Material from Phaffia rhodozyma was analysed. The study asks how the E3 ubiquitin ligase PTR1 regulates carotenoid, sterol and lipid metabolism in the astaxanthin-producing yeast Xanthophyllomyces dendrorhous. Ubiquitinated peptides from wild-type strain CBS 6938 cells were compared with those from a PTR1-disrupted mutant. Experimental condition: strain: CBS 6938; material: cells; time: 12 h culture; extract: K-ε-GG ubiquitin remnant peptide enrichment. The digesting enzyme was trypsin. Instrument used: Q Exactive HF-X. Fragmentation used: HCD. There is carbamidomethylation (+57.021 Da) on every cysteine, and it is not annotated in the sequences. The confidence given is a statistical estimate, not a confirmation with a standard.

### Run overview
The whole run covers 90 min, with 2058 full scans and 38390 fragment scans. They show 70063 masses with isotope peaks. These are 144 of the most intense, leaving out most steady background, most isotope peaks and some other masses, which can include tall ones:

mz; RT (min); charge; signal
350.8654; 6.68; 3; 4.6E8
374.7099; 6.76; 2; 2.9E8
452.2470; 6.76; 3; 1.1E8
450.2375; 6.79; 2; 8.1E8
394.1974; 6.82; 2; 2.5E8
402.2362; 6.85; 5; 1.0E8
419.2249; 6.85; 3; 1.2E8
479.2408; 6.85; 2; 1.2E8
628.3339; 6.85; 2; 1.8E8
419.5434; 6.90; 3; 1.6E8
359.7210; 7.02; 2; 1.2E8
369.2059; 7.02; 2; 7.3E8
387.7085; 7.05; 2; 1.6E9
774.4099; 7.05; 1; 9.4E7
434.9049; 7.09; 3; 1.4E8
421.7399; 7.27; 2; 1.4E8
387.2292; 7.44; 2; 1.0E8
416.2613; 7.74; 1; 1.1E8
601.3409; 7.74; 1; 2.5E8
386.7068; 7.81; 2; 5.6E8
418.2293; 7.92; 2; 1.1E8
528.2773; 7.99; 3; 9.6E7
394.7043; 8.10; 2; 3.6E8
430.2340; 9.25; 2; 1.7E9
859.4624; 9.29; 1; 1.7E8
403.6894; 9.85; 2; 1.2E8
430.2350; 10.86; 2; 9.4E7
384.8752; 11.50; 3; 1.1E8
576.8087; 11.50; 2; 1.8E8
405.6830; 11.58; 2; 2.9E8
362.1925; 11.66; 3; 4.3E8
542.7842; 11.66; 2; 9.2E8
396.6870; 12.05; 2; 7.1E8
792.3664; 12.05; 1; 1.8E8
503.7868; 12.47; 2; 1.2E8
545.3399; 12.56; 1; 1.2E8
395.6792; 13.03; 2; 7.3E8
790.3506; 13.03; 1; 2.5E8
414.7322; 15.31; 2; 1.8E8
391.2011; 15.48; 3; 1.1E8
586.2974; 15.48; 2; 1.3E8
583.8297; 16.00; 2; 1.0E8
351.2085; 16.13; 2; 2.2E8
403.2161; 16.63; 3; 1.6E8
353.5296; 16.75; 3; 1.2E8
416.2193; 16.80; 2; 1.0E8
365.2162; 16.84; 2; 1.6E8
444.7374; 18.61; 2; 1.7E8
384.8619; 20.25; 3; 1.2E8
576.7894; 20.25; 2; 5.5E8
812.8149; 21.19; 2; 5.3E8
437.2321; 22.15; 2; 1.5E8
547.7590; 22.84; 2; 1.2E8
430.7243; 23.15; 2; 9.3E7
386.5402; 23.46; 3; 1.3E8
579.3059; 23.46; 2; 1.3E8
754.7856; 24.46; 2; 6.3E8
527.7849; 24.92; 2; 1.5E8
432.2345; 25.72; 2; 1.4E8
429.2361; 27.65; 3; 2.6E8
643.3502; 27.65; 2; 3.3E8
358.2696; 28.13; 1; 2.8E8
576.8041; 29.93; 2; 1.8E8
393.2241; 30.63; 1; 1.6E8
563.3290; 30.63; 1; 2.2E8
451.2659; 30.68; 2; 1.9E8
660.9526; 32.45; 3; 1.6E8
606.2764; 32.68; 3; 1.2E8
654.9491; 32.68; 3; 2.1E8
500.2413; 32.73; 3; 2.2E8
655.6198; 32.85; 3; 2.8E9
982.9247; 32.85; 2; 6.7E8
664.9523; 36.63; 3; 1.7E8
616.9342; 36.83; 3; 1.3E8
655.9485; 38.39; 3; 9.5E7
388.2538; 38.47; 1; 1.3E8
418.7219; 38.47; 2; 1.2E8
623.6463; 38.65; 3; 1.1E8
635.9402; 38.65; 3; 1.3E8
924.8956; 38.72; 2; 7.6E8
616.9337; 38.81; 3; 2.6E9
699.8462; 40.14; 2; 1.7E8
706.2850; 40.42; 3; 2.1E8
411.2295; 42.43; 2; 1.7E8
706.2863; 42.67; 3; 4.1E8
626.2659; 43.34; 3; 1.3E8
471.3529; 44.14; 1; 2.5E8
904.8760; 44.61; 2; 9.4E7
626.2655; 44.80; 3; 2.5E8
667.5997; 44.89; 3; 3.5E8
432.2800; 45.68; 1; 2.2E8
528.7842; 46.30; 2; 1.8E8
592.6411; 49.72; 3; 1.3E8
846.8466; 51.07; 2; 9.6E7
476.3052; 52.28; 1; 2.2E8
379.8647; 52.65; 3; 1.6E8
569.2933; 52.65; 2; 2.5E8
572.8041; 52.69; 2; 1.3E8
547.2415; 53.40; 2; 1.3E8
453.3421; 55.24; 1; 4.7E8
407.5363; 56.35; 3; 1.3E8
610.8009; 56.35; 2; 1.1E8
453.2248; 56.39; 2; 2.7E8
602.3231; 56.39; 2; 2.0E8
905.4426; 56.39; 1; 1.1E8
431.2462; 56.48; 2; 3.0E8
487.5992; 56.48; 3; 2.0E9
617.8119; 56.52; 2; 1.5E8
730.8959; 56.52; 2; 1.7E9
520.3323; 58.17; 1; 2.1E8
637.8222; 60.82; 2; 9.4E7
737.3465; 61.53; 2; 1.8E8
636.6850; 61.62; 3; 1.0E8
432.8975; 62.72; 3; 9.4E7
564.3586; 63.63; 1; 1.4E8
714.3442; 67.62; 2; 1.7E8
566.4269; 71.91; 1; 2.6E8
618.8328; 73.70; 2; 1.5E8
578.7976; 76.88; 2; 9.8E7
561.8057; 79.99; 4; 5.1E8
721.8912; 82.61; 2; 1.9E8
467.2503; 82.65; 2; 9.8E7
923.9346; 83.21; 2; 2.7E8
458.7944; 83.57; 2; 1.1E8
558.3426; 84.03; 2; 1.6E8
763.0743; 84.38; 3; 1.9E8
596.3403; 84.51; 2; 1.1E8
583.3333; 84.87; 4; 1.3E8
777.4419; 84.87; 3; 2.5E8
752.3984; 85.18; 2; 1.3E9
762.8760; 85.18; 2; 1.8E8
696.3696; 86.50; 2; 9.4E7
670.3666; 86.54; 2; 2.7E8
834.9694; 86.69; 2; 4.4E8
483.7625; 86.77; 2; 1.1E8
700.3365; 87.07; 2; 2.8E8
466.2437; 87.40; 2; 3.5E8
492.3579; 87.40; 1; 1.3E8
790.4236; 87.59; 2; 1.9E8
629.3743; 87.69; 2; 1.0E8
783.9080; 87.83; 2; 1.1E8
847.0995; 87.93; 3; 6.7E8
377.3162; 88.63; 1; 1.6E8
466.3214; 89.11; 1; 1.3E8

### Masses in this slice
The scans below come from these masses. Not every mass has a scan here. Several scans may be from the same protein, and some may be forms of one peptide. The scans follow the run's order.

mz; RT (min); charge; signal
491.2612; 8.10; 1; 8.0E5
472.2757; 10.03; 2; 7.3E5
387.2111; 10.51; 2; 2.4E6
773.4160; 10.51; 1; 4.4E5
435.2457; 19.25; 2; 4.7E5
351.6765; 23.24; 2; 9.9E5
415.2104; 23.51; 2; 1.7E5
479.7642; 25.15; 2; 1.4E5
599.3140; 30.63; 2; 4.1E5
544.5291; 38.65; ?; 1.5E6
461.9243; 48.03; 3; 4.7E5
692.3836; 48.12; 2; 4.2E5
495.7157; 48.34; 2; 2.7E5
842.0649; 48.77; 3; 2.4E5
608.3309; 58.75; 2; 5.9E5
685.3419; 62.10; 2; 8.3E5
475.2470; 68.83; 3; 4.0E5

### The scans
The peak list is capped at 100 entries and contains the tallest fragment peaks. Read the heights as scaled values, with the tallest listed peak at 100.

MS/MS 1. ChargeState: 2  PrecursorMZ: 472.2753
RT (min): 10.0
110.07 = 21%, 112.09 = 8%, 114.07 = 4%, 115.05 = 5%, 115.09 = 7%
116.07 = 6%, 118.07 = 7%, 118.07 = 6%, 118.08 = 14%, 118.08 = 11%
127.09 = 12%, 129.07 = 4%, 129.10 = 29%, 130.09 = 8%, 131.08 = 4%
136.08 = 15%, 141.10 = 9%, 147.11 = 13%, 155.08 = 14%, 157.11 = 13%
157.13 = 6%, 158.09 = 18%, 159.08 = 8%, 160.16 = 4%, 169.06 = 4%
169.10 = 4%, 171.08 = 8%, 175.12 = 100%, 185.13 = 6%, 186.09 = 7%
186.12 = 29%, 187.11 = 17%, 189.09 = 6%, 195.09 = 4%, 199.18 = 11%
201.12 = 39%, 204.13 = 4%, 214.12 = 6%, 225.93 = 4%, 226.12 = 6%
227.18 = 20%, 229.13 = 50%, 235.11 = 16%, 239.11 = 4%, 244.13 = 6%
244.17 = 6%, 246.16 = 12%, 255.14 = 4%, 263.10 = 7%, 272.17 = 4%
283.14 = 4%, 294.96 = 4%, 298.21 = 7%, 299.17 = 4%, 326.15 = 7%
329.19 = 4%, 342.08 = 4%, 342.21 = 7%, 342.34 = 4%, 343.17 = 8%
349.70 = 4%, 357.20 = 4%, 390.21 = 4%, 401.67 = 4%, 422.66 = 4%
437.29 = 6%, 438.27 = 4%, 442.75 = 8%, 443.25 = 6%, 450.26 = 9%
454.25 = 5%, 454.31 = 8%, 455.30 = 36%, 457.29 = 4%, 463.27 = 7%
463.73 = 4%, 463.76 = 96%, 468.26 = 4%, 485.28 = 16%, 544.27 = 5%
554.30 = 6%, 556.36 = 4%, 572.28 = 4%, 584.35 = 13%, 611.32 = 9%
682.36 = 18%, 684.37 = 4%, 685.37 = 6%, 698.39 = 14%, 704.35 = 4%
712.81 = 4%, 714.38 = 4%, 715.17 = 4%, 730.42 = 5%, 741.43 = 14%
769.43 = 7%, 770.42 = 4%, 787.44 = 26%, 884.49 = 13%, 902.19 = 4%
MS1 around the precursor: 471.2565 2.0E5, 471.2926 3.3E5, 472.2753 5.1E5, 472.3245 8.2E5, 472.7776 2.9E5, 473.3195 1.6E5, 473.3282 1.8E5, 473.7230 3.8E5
Peptide call: RGGTIVNAR (99%)
From: Elongation factor G, mitochondrial (MEF1, A0A0F7SFD6, Phaffia rhodozyma)
Fragment assignments: 175.12: y1 | 246.16: y2 | 730.42: y7 | 787.44: y8 | 485.28: b5 | 584.35: b6 | 698.39: b7 | 349.70: b7^2+ | 769.43: b8 | 157.11: y1-H2O | 158.09: y1-NH3 | 229.13: y2-NH3 | 343.17: y3-NH3 | 357.20: y7-NH3^2+ | 770.42: y8-NH3 | 468.26: b5-NH3 | 457.29: a5 | 556.36: a6 | 741.43: a8 | 463.27: parent-H2O^2+ | 463.76: parent-NH3^2+ | 112.09: imm(R-NH3)

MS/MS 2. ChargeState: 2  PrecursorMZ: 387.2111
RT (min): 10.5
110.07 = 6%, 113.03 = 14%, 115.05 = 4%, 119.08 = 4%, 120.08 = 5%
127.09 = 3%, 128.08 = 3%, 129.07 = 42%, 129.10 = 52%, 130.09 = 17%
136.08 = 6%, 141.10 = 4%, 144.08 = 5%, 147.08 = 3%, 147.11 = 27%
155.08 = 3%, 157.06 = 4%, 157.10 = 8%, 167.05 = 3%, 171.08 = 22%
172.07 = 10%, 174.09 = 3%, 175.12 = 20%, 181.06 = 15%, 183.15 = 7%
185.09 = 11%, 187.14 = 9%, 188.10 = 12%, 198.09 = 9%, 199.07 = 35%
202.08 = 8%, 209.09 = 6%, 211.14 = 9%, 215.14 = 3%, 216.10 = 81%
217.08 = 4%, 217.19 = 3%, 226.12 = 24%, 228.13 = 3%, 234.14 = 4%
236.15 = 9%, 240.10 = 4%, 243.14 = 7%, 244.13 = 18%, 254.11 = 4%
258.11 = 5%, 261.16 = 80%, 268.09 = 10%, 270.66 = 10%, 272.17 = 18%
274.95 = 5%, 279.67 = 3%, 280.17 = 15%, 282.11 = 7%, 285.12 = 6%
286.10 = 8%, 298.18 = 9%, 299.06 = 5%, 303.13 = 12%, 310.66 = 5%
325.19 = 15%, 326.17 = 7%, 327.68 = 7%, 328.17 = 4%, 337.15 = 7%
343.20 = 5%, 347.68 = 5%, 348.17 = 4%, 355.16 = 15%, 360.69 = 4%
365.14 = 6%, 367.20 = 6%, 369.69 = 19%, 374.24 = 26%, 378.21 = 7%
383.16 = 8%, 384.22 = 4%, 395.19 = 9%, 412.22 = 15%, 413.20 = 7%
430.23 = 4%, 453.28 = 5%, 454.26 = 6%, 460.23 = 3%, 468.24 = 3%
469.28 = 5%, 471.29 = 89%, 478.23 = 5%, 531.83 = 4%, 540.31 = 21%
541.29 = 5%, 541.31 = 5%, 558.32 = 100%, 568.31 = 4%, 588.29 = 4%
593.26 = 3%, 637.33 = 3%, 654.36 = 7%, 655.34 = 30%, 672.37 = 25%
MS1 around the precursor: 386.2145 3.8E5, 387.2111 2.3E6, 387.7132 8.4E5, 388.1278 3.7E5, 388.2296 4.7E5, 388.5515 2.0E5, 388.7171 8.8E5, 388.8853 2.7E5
Peptide call: TNSPLNK (99%)
From: Uncharacterized protein (A0A0F7SJ91, Phaffia rhodozyma)
Fragment assignments: 147.11: y1 | 261.16: y2 | 374.24: y3 | 471.29: y4 | 236.15: y4^2+ | 558.32: y5 | 279.67: y5^2+ | 672.37: y6 | 216.10: b2 | 303.13: b3 | 129.10: y1-H2O | 130.09: y1-NH3 | 243.14: y2-H2O | 244.13: y2-NH3 | 453.28: y4-H2O | 454.26: y4-NH3 | 540.31: y5-H2O | 541.29: y5-NH3 | 270.66: y5-H2O^2+ | 654.36: y6-H2O | 655.34: y6-NH3 | 327.68: y6-H2O^2+ | 328.17: y6-NH3^2+ | 198.09: b2-H2O | 199.07: b2-NH3 | 285.12: b3-H2O | 286.10: b3-NH3 | 383.16: b4-NH3 | 188.10: a2 | 378.21: parent-H2O^2+ | 157.10: int SP-CO | 174.09: int NS-CO | 183.15: int PL-CO | 185.09: int SP | 202.08: int NS | 211.14: int PL | 228.13: int LN | 280.17: int SPL-H2O | 298.18: int SPL | 325.19: int PLN | 412.22: int NSPL

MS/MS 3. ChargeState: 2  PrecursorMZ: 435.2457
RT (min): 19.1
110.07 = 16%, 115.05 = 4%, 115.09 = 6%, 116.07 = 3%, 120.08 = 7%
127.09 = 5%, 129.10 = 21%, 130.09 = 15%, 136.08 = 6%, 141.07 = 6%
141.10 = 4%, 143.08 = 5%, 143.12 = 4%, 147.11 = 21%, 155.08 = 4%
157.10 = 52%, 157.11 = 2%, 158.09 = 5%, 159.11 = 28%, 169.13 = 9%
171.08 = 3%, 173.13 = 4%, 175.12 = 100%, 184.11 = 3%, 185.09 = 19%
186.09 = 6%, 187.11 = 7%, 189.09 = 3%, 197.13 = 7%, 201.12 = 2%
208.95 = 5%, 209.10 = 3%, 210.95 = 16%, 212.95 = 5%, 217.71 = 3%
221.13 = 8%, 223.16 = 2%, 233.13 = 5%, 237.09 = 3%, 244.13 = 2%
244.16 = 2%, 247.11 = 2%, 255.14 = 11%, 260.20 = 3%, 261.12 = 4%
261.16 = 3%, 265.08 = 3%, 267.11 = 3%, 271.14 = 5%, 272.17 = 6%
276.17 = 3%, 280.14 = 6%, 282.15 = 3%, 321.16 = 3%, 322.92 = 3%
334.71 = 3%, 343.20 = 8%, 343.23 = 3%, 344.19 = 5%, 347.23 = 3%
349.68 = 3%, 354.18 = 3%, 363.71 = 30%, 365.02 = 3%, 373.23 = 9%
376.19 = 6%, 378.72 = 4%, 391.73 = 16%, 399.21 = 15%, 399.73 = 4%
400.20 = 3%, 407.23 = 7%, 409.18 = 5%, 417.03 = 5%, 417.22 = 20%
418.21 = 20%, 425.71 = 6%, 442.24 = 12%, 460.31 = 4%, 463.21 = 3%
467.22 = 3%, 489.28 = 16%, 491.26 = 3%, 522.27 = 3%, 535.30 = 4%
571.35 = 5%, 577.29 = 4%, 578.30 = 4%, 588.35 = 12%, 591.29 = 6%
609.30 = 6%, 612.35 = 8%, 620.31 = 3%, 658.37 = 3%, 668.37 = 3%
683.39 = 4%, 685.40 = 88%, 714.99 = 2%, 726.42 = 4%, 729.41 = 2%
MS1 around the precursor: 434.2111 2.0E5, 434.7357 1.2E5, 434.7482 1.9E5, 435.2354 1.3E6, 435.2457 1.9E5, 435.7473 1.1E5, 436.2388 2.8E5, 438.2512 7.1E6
Peptide call: SPPVISNR (90%)
From: Uncharacterized protein (A0A0F7SJ91, Phaffia rhodozyma)
Fragment assignments: 175.12: y1 | 376.19: y3 | 489.28: y4 | 588.35: y5 | 685.40: y6 | 343.20: y6^2+ | 391.73: y7^2+ | 185.09: b2 | 282.15: b3 | 157.11: y1-H2O | 158.09: y1-NH3 | 668.37: y6-NH3 | 157.10: a2

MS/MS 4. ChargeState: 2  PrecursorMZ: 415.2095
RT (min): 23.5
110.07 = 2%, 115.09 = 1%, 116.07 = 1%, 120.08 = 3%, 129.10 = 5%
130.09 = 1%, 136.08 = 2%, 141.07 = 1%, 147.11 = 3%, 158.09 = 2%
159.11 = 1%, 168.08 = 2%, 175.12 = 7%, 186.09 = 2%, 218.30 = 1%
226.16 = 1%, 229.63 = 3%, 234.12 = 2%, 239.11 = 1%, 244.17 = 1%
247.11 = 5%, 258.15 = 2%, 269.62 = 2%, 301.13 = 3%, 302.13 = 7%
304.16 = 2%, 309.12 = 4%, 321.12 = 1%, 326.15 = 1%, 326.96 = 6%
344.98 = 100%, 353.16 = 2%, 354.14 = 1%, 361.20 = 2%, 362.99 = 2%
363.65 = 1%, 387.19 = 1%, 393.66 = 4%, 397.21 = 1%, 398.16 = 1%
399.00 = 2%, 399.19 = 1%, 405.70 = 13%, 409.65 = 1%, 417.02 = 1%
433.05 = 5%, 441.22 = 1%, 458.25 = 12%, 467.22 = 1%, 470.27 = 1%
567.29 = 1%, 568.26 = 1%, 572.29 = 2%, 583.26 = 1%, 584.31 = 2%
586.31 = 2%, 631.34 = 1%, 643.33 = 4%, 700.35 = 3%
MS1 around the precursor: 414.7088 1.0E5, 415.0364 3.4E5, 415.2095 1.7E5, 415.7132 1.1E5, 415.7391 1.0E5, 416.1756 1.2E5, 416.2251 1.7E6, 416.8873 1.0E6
Peptide call: QGANPWR via the M+1 peak (99%)
From: Elongation factor G, mitochondrial (MEF1, A0A0F7SFD6, Phaffia rhodozyma)
Fragment assignments: 175.12: y1 | 361.20: y2 | 458.25: y3 | 572.29: y4 | 643.33: y5 | 700.35: y6 | 186.09: b2 | 441.22: y3-NH3 | 168.08: b2-H2O | 239.11: b3-H2O | 353.16: b4-H2O | 354.14: b4-NH3 | 158.09: a2 | 405.70: parent-H2O^2+

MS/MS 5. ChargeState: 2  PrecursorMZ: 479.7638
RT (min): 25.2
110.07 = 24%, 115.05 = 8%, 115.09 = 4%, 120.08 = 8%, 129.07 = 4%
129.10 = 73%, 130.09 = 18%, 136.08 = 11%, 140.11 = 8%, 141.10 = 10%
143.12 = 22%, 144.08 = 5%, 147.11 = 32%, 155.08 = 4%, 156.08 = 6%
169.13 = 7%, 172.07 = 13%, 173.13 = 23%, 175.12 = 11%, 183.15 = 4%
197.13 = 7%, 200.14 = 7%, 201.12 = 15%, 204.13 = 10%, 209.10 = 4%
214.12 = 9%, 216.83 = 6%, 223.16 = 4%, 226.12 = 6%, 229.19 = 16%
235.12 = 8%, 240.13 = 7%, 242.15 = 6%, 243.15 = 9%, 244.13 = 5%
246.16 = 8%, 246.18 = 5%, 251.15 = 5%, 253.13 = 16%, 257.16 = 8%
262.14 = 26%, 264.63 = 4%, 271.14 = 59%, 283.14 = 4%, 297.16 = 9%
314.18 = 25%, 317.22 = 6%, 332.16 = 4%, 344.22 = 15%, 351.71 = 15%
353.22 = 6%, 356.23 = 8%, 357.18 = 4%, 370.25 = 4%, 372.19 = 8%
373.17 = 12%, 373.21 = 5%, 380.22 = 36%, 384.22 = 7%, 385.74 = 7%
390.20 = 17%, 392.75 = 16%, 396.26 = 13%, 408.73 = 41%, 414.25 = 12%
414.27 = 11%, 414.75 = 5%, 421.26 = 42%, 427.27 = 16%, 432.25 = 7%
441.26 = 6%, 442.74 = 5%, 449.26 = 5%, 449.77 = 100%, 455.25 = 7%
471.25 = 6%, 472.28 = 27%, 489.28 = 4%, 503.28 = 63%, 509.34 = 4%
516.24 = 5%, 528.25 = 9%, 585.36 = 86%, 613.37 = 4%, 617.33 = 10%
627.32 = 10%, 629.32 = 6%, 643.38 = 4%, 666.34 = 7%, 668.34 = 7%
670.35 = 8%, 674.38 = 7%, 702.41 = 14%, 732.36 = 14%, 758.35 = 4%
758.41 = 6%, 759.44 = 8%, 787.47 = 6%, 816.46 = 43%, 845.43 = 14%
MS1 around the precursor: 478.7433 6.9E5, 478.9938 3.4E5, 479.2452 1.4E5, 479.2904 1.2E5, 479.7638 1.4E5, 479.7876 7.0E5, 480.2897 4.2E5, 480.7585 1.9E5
Peptide call: LSDTQPLGK (90%)
From: Uncharacterized protein (A0A0F7SNA0, Phaffia rhodozyma)
Fragment assignments: 147.11: y1 | 204.13: y2 | 317.22: y3 | 414.27: y4 | 643.38: y6 | 758.41: y7 | 845.43: y8 | 201.12: b2 | 129.10: y1-H2O | 130.09: y1-NH3 | 396.26: y4-H2O | 173.13: a2 | 471.25: parent-NH3^2+

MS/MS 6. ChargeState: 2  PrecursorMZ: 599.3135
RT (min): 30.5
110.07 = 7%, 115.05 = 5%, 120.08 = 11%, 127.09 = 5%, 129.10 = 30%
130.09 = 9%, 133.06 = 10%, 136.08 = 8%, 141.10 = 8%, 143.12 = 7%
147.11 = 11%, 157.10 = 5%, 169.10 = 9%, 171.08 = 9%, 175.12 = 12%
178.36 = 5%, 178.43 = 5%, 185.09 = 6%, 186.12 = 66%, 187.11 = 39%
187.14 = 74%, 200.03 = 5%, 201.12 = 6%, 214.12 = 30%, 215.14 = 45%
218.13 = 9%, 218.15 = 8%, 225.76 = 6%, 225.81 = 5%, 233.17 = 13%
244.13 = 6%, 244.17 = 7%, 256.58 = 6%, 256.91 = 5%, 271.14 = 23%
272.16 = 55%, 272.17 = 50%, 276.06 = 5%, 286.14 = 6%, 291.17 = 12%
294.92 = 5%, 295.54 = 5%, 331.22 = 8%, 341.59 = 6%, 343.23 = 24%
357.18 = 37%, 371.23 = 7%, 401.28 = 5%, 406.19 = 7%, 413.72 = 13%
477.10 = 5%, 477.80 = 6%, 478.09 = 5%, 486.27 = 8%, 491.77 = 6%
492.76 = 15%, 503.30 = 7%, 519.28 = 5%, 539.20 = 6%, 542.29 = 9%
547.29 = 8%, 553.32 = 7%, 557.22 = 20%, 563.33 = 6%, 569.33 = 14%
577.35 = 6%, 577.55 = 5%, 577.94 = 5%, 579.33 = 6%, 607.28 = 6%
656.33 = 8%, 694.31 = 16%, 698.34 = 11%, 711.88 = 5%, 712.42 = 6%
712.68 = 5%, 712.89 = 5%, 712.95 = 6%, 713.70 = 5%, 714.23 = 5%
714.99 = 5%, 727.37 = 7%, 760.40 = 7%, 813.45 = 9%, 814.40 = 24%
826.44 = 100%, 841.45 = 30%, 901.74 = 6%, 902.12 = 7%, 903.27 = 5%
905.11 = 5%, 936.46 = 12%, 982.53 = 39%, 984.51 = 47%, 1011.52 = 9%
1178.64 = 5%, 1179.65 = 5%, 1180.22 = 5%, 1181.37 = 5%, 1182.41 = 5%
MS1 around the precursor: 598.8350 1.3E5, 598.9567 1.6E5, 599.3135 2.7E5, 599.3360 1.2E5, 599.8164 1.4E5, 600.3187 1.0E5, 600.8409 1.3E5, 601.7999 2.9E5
Peptide call: NVGISAHIDSGK (99%)
From: Elongation factor G, mitochondrial (MEF1, A0A0F7SFD6, Phaffia rhodozyma)
Fragment assignments: 147.11: y1 | 291.17: y3 | 406.19: y4 | 519.28: y5 | 656.33: y6 | 727.37: y7 | 814.40: y8 | 984.51: y10 | 492.76: y10^2+ | 214.12: b2 | 271.14: b3 | 542.29: b6 | 129.10: y1-H2O | 130.09: y1-NH3 | 187.11: y2-NH3 | 186.12: a2 | 272.16: int ISA | 110.07: imm(H)

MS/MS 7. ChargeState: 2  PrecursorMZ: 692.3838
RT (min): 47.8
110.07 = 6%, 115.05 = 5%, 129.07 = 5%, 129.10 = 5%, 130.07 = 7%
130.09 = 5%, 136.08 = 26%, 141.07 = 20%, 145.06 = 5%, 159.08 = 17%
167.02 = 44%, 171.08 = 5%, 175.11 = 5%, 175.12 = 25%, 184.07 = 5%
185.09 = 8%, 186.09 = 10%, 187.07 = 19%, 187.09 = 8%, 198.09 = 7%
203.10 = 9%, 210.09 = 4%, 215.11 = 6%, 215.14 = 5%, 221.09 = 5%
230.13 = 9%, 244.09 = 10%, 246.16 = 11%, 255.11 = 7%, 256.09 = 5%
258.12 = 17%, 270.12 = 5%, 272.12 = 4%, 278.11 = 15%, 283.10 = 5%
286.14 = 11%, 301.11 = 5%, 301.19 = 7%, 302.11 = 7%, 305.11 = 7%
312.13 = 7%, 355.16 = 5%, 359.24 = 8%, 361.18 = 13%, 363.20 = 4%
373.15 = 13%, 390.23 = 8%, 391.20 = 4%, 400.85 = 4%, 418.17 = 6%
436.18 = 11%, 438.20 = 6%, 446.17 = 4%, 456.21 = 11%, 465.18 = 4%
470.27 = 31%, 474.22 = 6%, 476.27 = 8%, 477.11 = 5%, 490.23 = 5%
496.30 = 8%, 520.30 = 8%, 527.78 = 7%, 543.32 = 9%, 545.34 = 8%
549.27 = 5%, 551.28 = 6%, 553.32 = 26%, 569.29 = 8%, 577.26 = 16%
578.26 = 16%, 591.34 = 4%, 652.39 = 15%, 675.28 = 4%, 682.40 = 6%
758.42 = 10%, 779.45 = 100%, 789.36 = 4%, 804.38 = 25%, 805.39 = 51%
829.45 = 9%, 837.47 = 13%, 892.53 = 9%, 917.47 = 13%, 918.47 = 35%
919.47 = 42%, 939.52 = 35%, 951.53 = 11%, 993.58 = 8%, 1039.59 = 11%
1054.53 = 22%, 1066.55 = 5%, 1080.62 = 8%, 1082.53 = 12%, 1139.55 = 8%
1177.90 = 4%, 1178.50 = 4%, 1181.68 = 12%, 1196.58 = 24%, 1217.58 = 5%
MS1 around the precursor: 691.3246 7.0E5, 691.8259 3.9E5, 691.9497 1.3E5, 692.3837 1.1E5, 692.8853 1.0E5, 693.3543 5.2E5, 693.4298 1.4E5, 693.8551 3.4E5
Peptide call: TTTSTIPHSIIGR (99%)
From: Mitochondrial distribution and morphology protein 12 (MDM12, A0A0F7SKF0, Phaffia rhodozyma)
Fragment assignments: 175.12: y1 | 545.34: y5 | 682.40: y6 | 779.45: y7 | 390.23: y7^2+ | 892.53: y8 | 993.58: y9 | 1080.62: y10 | 591.34: y11^2+ | 203.10: b2 | 215.11: y2-NH3 | 185.09: b2-H2O | 286.14: b3-H2O | 474.22: b5-H2O | 175.11: a2 | 110.07: imm(H)
Probable second peptide in the scan: GEGGYLLNSEGER [z=2] - 187.07: b2 | 244.09: b3 | 301.11: b4 | 361.18: y3 | 490.23: y4 | 577.26: b6 | 804.38: b8 | 917.47: y8

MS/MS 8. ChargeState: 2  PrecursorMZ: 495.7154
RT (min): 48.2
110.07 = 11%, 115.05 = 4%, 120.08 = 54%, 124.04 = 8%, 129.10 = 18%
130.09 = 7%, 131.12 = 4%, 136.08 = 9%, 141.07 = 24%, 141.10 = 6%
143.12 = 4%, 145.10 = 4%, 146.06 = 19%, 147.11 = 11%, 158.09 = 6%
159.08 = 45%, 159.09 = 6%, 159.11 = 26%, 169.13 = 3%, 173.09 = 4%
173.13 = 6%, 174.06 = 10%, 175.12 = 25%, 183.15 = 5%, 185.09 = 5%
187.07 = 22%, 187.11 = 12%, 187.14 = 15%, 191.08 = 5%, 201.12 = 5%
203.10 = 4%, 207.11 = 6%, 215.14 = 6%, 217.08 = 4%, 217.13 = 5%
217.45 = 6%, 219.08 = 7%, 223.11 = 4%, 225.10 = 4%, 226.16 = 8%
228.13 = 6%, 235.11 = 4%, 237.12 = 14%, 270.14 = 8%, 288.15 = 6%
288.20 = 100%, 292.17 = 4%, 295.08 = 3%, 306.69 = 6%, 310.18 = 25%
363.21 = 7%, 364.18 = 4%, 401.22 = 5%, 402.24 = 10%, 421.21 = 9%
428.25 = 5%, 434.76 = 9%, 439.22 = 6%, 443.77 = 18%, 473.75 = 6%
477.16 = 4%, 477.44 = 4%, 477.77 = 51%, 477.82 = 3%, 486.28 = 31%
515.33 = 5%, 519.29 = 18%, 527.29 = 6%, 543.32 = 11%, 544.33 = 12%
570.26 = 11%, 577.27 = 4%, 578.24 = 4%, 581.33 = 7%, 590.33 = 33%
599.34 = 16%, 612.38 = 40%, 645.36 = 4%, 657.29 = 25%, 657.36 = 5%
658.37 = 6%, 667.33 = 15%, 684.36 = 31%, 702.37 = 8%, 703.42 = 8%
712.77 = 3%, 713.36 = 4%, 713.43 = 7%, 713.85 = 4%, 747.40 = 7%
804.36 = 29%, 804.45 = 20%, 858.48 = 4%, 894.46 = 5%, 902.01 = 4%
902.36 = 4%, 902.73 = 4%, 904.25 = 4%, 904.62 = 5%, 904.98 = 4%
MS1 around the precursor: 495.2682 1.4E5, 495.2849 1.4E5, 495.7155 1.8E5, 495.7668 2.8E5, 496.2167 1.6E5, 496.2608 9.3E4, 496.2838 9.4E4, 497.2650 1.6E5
Peptide call: GEFSMEYK (99%)
From: Elongation factor G, mitochondrial (MEF1, A0A0F7SFD6, Phaffia rhodozyma)
Fragment assignments: 147.11: y1 | 310.18: y2 | 439.22: y3 | 570.26: y4 | 657.29: y5 | 804.36: y6 | 187.07: b2 | 129.10: y1-H2O | 130.09: y1-NH3 | 292.17: y2-H2O | 421.21: y3-H2O | 159.08: a2 | 120.08: imm(F) | 136.08: imm(Y)

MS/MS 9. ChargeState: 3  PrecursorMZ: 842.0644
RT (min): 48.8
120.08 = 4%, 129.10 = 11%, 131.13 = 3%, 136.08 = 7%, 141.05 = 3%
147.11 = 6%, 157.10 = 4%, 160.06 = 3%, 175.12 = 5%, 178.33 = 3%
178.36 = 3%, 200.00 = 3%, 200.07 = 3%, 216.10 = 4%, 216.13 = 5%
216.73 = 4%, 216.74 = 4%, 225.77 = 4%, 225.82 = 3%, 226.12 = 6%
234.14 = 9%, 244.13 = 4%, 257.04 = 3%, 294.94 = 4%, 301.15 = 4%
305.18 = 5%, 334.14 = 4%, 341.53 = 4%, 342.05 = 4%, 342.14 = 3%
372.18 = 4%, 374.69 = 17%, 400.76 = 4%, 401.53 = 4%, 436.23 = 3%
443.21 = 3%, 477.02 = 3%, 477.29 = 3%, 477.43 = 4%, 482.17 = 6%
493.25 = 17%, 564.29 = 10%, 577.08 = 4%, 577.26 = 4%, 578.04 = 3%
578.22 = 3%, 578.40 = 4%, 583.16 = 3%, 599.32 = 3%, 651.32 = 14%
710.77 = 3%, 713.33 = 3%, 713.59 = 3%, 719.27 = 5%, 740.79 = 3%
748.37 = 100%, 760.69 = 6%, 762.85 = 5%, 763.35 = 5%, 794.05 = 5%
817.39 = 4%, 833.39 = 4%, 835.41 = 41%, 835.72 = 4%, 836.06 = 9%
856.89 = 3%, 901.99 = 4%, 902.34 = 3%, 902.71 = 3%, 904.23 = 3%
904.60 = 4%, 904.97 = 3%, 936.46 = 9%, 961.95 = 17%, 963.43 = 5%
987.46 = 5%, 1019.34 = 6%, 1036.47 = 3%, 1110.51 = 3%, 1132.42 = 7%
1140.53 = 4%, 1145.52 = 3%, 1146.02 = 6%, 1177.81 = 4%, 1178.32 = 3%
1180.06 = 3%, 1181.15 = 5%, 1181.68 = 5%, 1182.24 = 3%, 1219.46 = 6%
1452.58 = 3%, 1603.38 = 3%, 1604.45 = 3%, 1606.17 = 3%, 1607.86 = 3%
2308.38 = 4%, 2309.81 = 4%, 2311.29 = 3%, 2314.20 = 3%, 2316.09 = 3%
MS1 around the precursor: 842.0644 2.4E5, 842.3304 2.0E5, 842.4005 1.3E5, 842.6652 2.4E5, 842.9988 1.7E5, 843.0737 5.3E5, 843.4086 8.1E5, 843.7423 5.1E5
Peptide call: GSVGGDKPQGASEEEQRPDFFASK via the M+1 peak (90%)
From: Uncharacterized protein (A0A0F7SNA0, Phaffia rhodozyma)
Fragment assignments: 147.11: y1 | 234.14: y2 | 305.18: y3 | 599.32: y5 | 961.95: y17^2+ | 1140.53: y21^2+ | 760.69: y21^3+ | 244.13: b3 | 301.15: b4 | 856.89: b17^2+ | 1036.47: b20^2+ | 1145.52: b22^2+ | 129.10: y1-H2O | 226.12: b3-H2O | 936.46: b11-H2O | 577.26: b13-NH3^2+ | 216.13: a3 | 835.72: parent-H2O^3+ | 836.06: parent-NH3^3+ | 120.08: imm(F) | 1146.02: b22^2+ isotope

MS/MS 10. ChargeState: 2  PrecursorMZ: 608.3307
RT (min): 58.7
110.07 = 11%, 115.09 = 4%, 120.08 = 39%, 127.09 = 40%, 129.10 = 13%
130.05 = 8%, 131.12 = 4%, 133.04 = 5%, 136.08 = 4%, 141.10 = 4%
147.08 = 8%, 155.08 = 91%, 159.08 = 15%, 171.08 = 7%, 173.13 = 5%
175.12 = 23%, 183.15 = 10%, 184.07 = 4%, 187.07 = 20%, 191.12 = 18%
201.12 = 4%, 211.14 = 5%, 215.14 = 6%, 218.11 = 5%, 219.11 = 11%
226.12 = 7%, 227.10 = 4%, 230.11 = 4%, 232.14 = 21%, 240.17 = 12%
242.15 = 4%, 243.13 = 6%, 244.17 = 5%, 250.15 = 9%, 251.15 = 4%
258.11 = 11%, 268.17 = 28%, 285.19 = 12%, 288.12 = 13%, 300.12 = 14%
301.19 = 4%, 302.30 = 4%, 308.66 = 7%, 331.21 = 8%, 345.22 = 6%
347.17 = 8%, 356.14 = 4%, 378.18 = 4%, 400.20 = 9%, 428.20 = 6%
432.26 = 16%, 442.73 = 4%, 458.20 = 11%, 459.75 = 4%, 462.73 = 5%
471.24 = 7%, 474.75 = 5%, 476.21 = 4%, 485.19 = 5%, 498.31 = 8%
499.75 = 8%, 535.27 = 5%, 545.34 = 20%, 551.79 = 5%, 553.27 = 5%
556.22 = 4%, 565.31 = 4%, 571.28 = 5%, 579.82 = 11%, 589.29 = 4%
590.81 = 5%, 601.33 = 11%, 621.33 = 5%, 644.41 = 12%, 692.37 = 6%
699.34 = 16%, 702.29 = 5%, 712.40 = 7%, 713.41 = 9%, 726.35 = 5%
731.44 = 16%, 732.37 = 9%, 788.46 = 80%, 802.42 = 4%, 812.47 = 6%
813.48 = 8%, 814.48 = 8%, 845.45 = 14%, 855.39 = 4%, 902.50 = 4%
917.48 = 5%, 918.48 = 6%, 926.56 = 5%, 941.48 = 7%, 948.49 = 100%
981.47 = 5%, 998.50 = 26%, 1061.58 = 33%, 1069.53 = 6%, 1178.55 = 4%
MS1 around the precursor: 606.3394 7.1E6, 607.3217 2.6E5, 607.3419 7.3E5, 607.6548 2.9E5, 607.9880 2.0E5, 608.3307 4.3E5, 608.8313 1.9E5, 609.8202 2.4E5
Peptide call: GPLCGSVITGVR (99%)
From: Elongation factor G, mitochondrial (MEF1, A0A0F7SFD6, Phaffia rhodozyma)
Fragment assignments: 175.12: y1 | 331.21: y3 | 432.26: y4 | 545.34: y5 | 644.41: y6 | 731.44: y7 | 788.46: y8 | 948.49: y9 | 474.75: y9^2+ | 1061.58: y10 | 579.82: y11^2+ | 155.08: b2 | 268.17: b3 | 428.20: b4 | 250.15: b3-H2O | 127.09: a2 | 240.17: a3 | 159.08: int TG | 183.15: int PL-CO | 211.14: int PL | 215.14: int IT | 133.04: imm(C(cam))

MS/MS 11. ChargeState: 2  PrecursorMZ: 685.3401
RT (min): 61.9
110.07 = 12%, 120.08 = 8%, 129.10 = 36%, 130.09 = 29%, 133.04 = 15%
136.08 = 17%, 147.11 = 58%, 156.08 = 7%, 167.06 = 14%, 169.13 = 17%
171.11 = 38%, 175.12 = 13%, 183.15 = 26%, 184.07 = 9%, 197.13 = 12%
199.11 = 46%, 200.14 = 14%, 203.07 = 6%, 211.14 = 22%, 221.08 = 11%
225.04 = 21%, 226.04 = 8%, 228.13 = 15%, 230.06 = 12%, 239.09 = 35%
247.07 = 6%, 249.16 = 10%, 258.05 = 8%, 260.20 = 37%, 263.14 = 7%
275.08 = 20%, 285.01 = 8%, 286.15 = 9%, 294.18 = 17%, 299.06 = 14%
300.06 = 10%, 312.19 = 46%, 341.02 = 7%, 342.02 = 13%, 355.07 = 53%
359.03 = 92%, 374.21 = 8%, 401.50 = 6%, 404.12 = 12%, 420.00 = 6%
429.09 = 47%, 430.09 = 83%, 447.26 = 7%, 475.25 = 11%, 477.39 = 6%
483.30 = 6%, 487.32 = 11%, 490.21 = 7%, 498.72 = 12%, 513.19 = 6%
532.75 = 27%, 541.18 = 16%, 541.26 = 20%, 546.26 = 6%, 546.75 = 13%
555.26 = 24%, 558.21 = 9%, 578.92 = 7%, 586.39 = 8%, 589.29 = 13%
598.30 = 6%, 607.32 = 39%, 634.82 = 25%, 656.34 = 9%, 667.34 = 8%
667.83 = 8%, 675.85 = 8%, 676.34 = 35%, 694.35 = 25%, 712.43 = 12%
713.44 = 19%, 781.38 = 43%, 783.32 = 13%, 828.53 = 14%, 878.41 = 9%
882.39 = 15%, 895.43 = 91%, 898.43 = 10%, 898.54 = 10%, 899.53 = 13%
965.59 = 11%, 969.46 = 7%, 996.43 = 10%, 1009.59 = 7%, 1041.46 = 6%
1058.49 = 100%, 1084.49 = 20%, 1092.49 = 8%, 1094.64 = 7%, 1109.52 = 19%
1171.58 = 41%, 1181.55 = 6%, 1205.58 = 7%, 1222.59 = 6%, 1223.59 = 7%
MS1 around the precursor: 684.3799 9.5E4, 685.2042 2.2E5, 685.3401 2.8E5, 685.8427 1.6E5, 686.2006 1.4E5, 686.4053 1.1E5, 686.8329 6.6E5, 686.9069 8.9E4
Peptide call: TPLYNSSPFTSR (99%)
From: Mitochondrial distribution and morphology protein 12 (MDM12, A0A0F7SKF0, Phaffia rhodozyma)
Fragment assignments: 175.12: y1 | 607.32: y5 | 694.35: y6 | 781.38: y7 | 895.43: y8 | 1058.49: y9 | 1171.58: y10 | 634.82: y11^2+ | 199.11: b2 | 312.19: b3 | 475.25: b4 | 589.29: b5 | 1041.46: y9-NH3 | 294.18: b3-H2O | 171.11: a2 | 447.26: a4 | 374.21: int PLY | 120.08: imm(F) | 136.08: imm(Y)

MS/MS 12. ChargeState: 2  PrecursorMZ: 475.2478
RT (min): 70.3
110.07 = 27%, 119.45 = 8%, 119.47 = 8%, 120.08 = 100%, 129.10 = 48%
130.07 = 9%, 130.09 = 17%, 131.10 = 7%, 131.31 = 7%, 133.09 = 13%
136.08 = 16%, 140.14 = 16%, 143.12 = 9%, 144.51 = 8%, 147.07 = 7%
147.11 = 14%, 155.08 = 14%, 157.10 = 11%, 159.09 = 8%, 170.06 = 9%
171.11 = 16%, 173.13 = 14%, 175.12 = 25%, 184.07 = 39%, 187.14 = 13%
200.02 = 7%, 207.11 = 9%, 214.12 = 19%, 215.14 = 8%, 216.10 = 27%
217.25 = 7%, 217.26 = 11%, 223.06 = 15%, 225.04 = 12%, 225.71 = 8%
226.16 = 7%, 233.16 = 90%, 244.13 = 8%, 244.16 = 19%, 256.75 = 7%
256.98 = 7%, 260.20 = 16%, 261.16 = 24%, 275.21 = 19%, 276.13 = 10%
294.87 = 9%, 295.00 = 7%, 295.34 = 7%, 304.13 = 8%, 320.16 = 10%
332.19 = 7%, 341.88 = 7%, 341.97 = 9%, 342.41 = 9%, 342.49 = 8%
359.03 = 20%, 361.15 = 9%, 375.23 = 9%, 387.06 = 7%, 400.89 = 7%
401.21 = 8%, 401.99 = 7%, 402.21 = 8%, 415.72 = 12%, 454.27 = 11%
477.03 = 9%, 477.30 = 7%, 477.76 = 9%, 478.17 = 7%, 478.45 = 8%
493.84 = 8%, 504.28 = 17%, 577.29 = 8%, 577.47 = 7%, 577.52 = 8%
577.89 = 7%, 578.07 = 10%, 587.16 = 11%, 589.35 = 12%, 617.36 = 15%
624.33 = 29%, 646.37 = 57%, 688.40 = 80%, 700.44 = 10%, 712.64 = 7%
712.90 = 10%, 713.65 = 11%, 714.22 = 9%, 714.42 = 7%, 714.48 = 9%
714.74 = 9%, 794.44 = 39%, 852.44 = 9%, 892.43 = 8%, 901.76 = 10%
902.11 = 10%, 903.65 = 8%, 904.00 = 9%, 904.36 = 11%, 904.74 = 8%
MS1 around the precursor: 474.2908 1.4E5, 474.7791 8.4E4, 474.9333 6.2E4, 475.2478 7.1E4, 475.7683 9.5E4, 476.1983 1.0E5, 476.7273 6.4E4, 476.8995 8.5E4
Peptide call: unassigned

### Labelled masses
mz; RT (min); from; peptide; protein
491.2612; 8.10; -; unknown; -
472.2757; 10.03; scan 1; RGGTIVNAR; MEF1
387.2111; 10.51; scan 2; TNSPLNK; Uncharacterized protein (A0A0F7SJ91)
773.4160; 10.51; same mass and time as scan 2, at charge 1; TNSPLNK; Uncharacterized protein (A0A0F7SJ91)
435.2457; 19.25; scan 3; SPPVISNR; Uncharacterized protein (A0A0F7SJ91)
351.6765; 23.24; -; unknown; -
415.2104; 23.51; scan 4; QGANPWR via the M+1 peak; MEF1
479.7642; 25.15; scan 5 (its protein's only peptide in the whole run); LSDTQPLGK; Uncharacterized protein (A0A0F7SNA0) (rests on one peptide)
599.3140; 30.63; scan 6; NVGISAHIDSGK; MEF1
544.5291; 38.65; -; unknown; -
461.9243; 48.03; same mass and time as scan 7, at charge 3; TTTSTIPHSIIGR; MDM12
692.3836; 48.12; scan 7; TTTSTIPHSIIGR; MDM12
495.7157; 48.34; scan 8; GEFSMEYK; MEF1
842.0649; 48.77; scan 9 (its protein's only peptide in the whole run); GSVGGDKPQGASEEEQRPDFFASK via the M+1 peak; Uncharacterized protein (A0A0F7SNA0) (rests on one peptide)
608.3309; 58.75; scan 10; GPLCGSVITGVR; MEF1
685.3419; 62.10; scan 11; TPLYNSSPFTSR; MDM12
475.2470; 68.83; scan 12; unknown; -

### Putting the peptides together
- Scans 1, 4, 6, 8 and 10: 5 peptides of Elongation factor G, mitochondrial (MEF1, A0A0F7SFD6, Phaffia rhodozyma). These scans cover residues 96-107, 245-251, 443-451, 660-671 and 774-781 of its 810 residues.
- Scans 2 and 3: 2 peptides of Uncharacterized protein (A0A0F7SJ91, Phaffia rhodozyma). These scans cover residues 95-102 and 302-308 of its 402 residues.
- Scans 5 and 9: 2 peptides of Uncharacterized protein (A0A0F7SNA0, Phaffia rhodozyma). These scans cover residues 11-43 of its 83 residues.
- Scans 7 and 11: 2 peptides of Mitochondrial distribution and morphology protein 12 (MDM12, A0A0F7SKF0, Phaffia rhodozyma). These scans cover residues 180-204 of its 470 residues.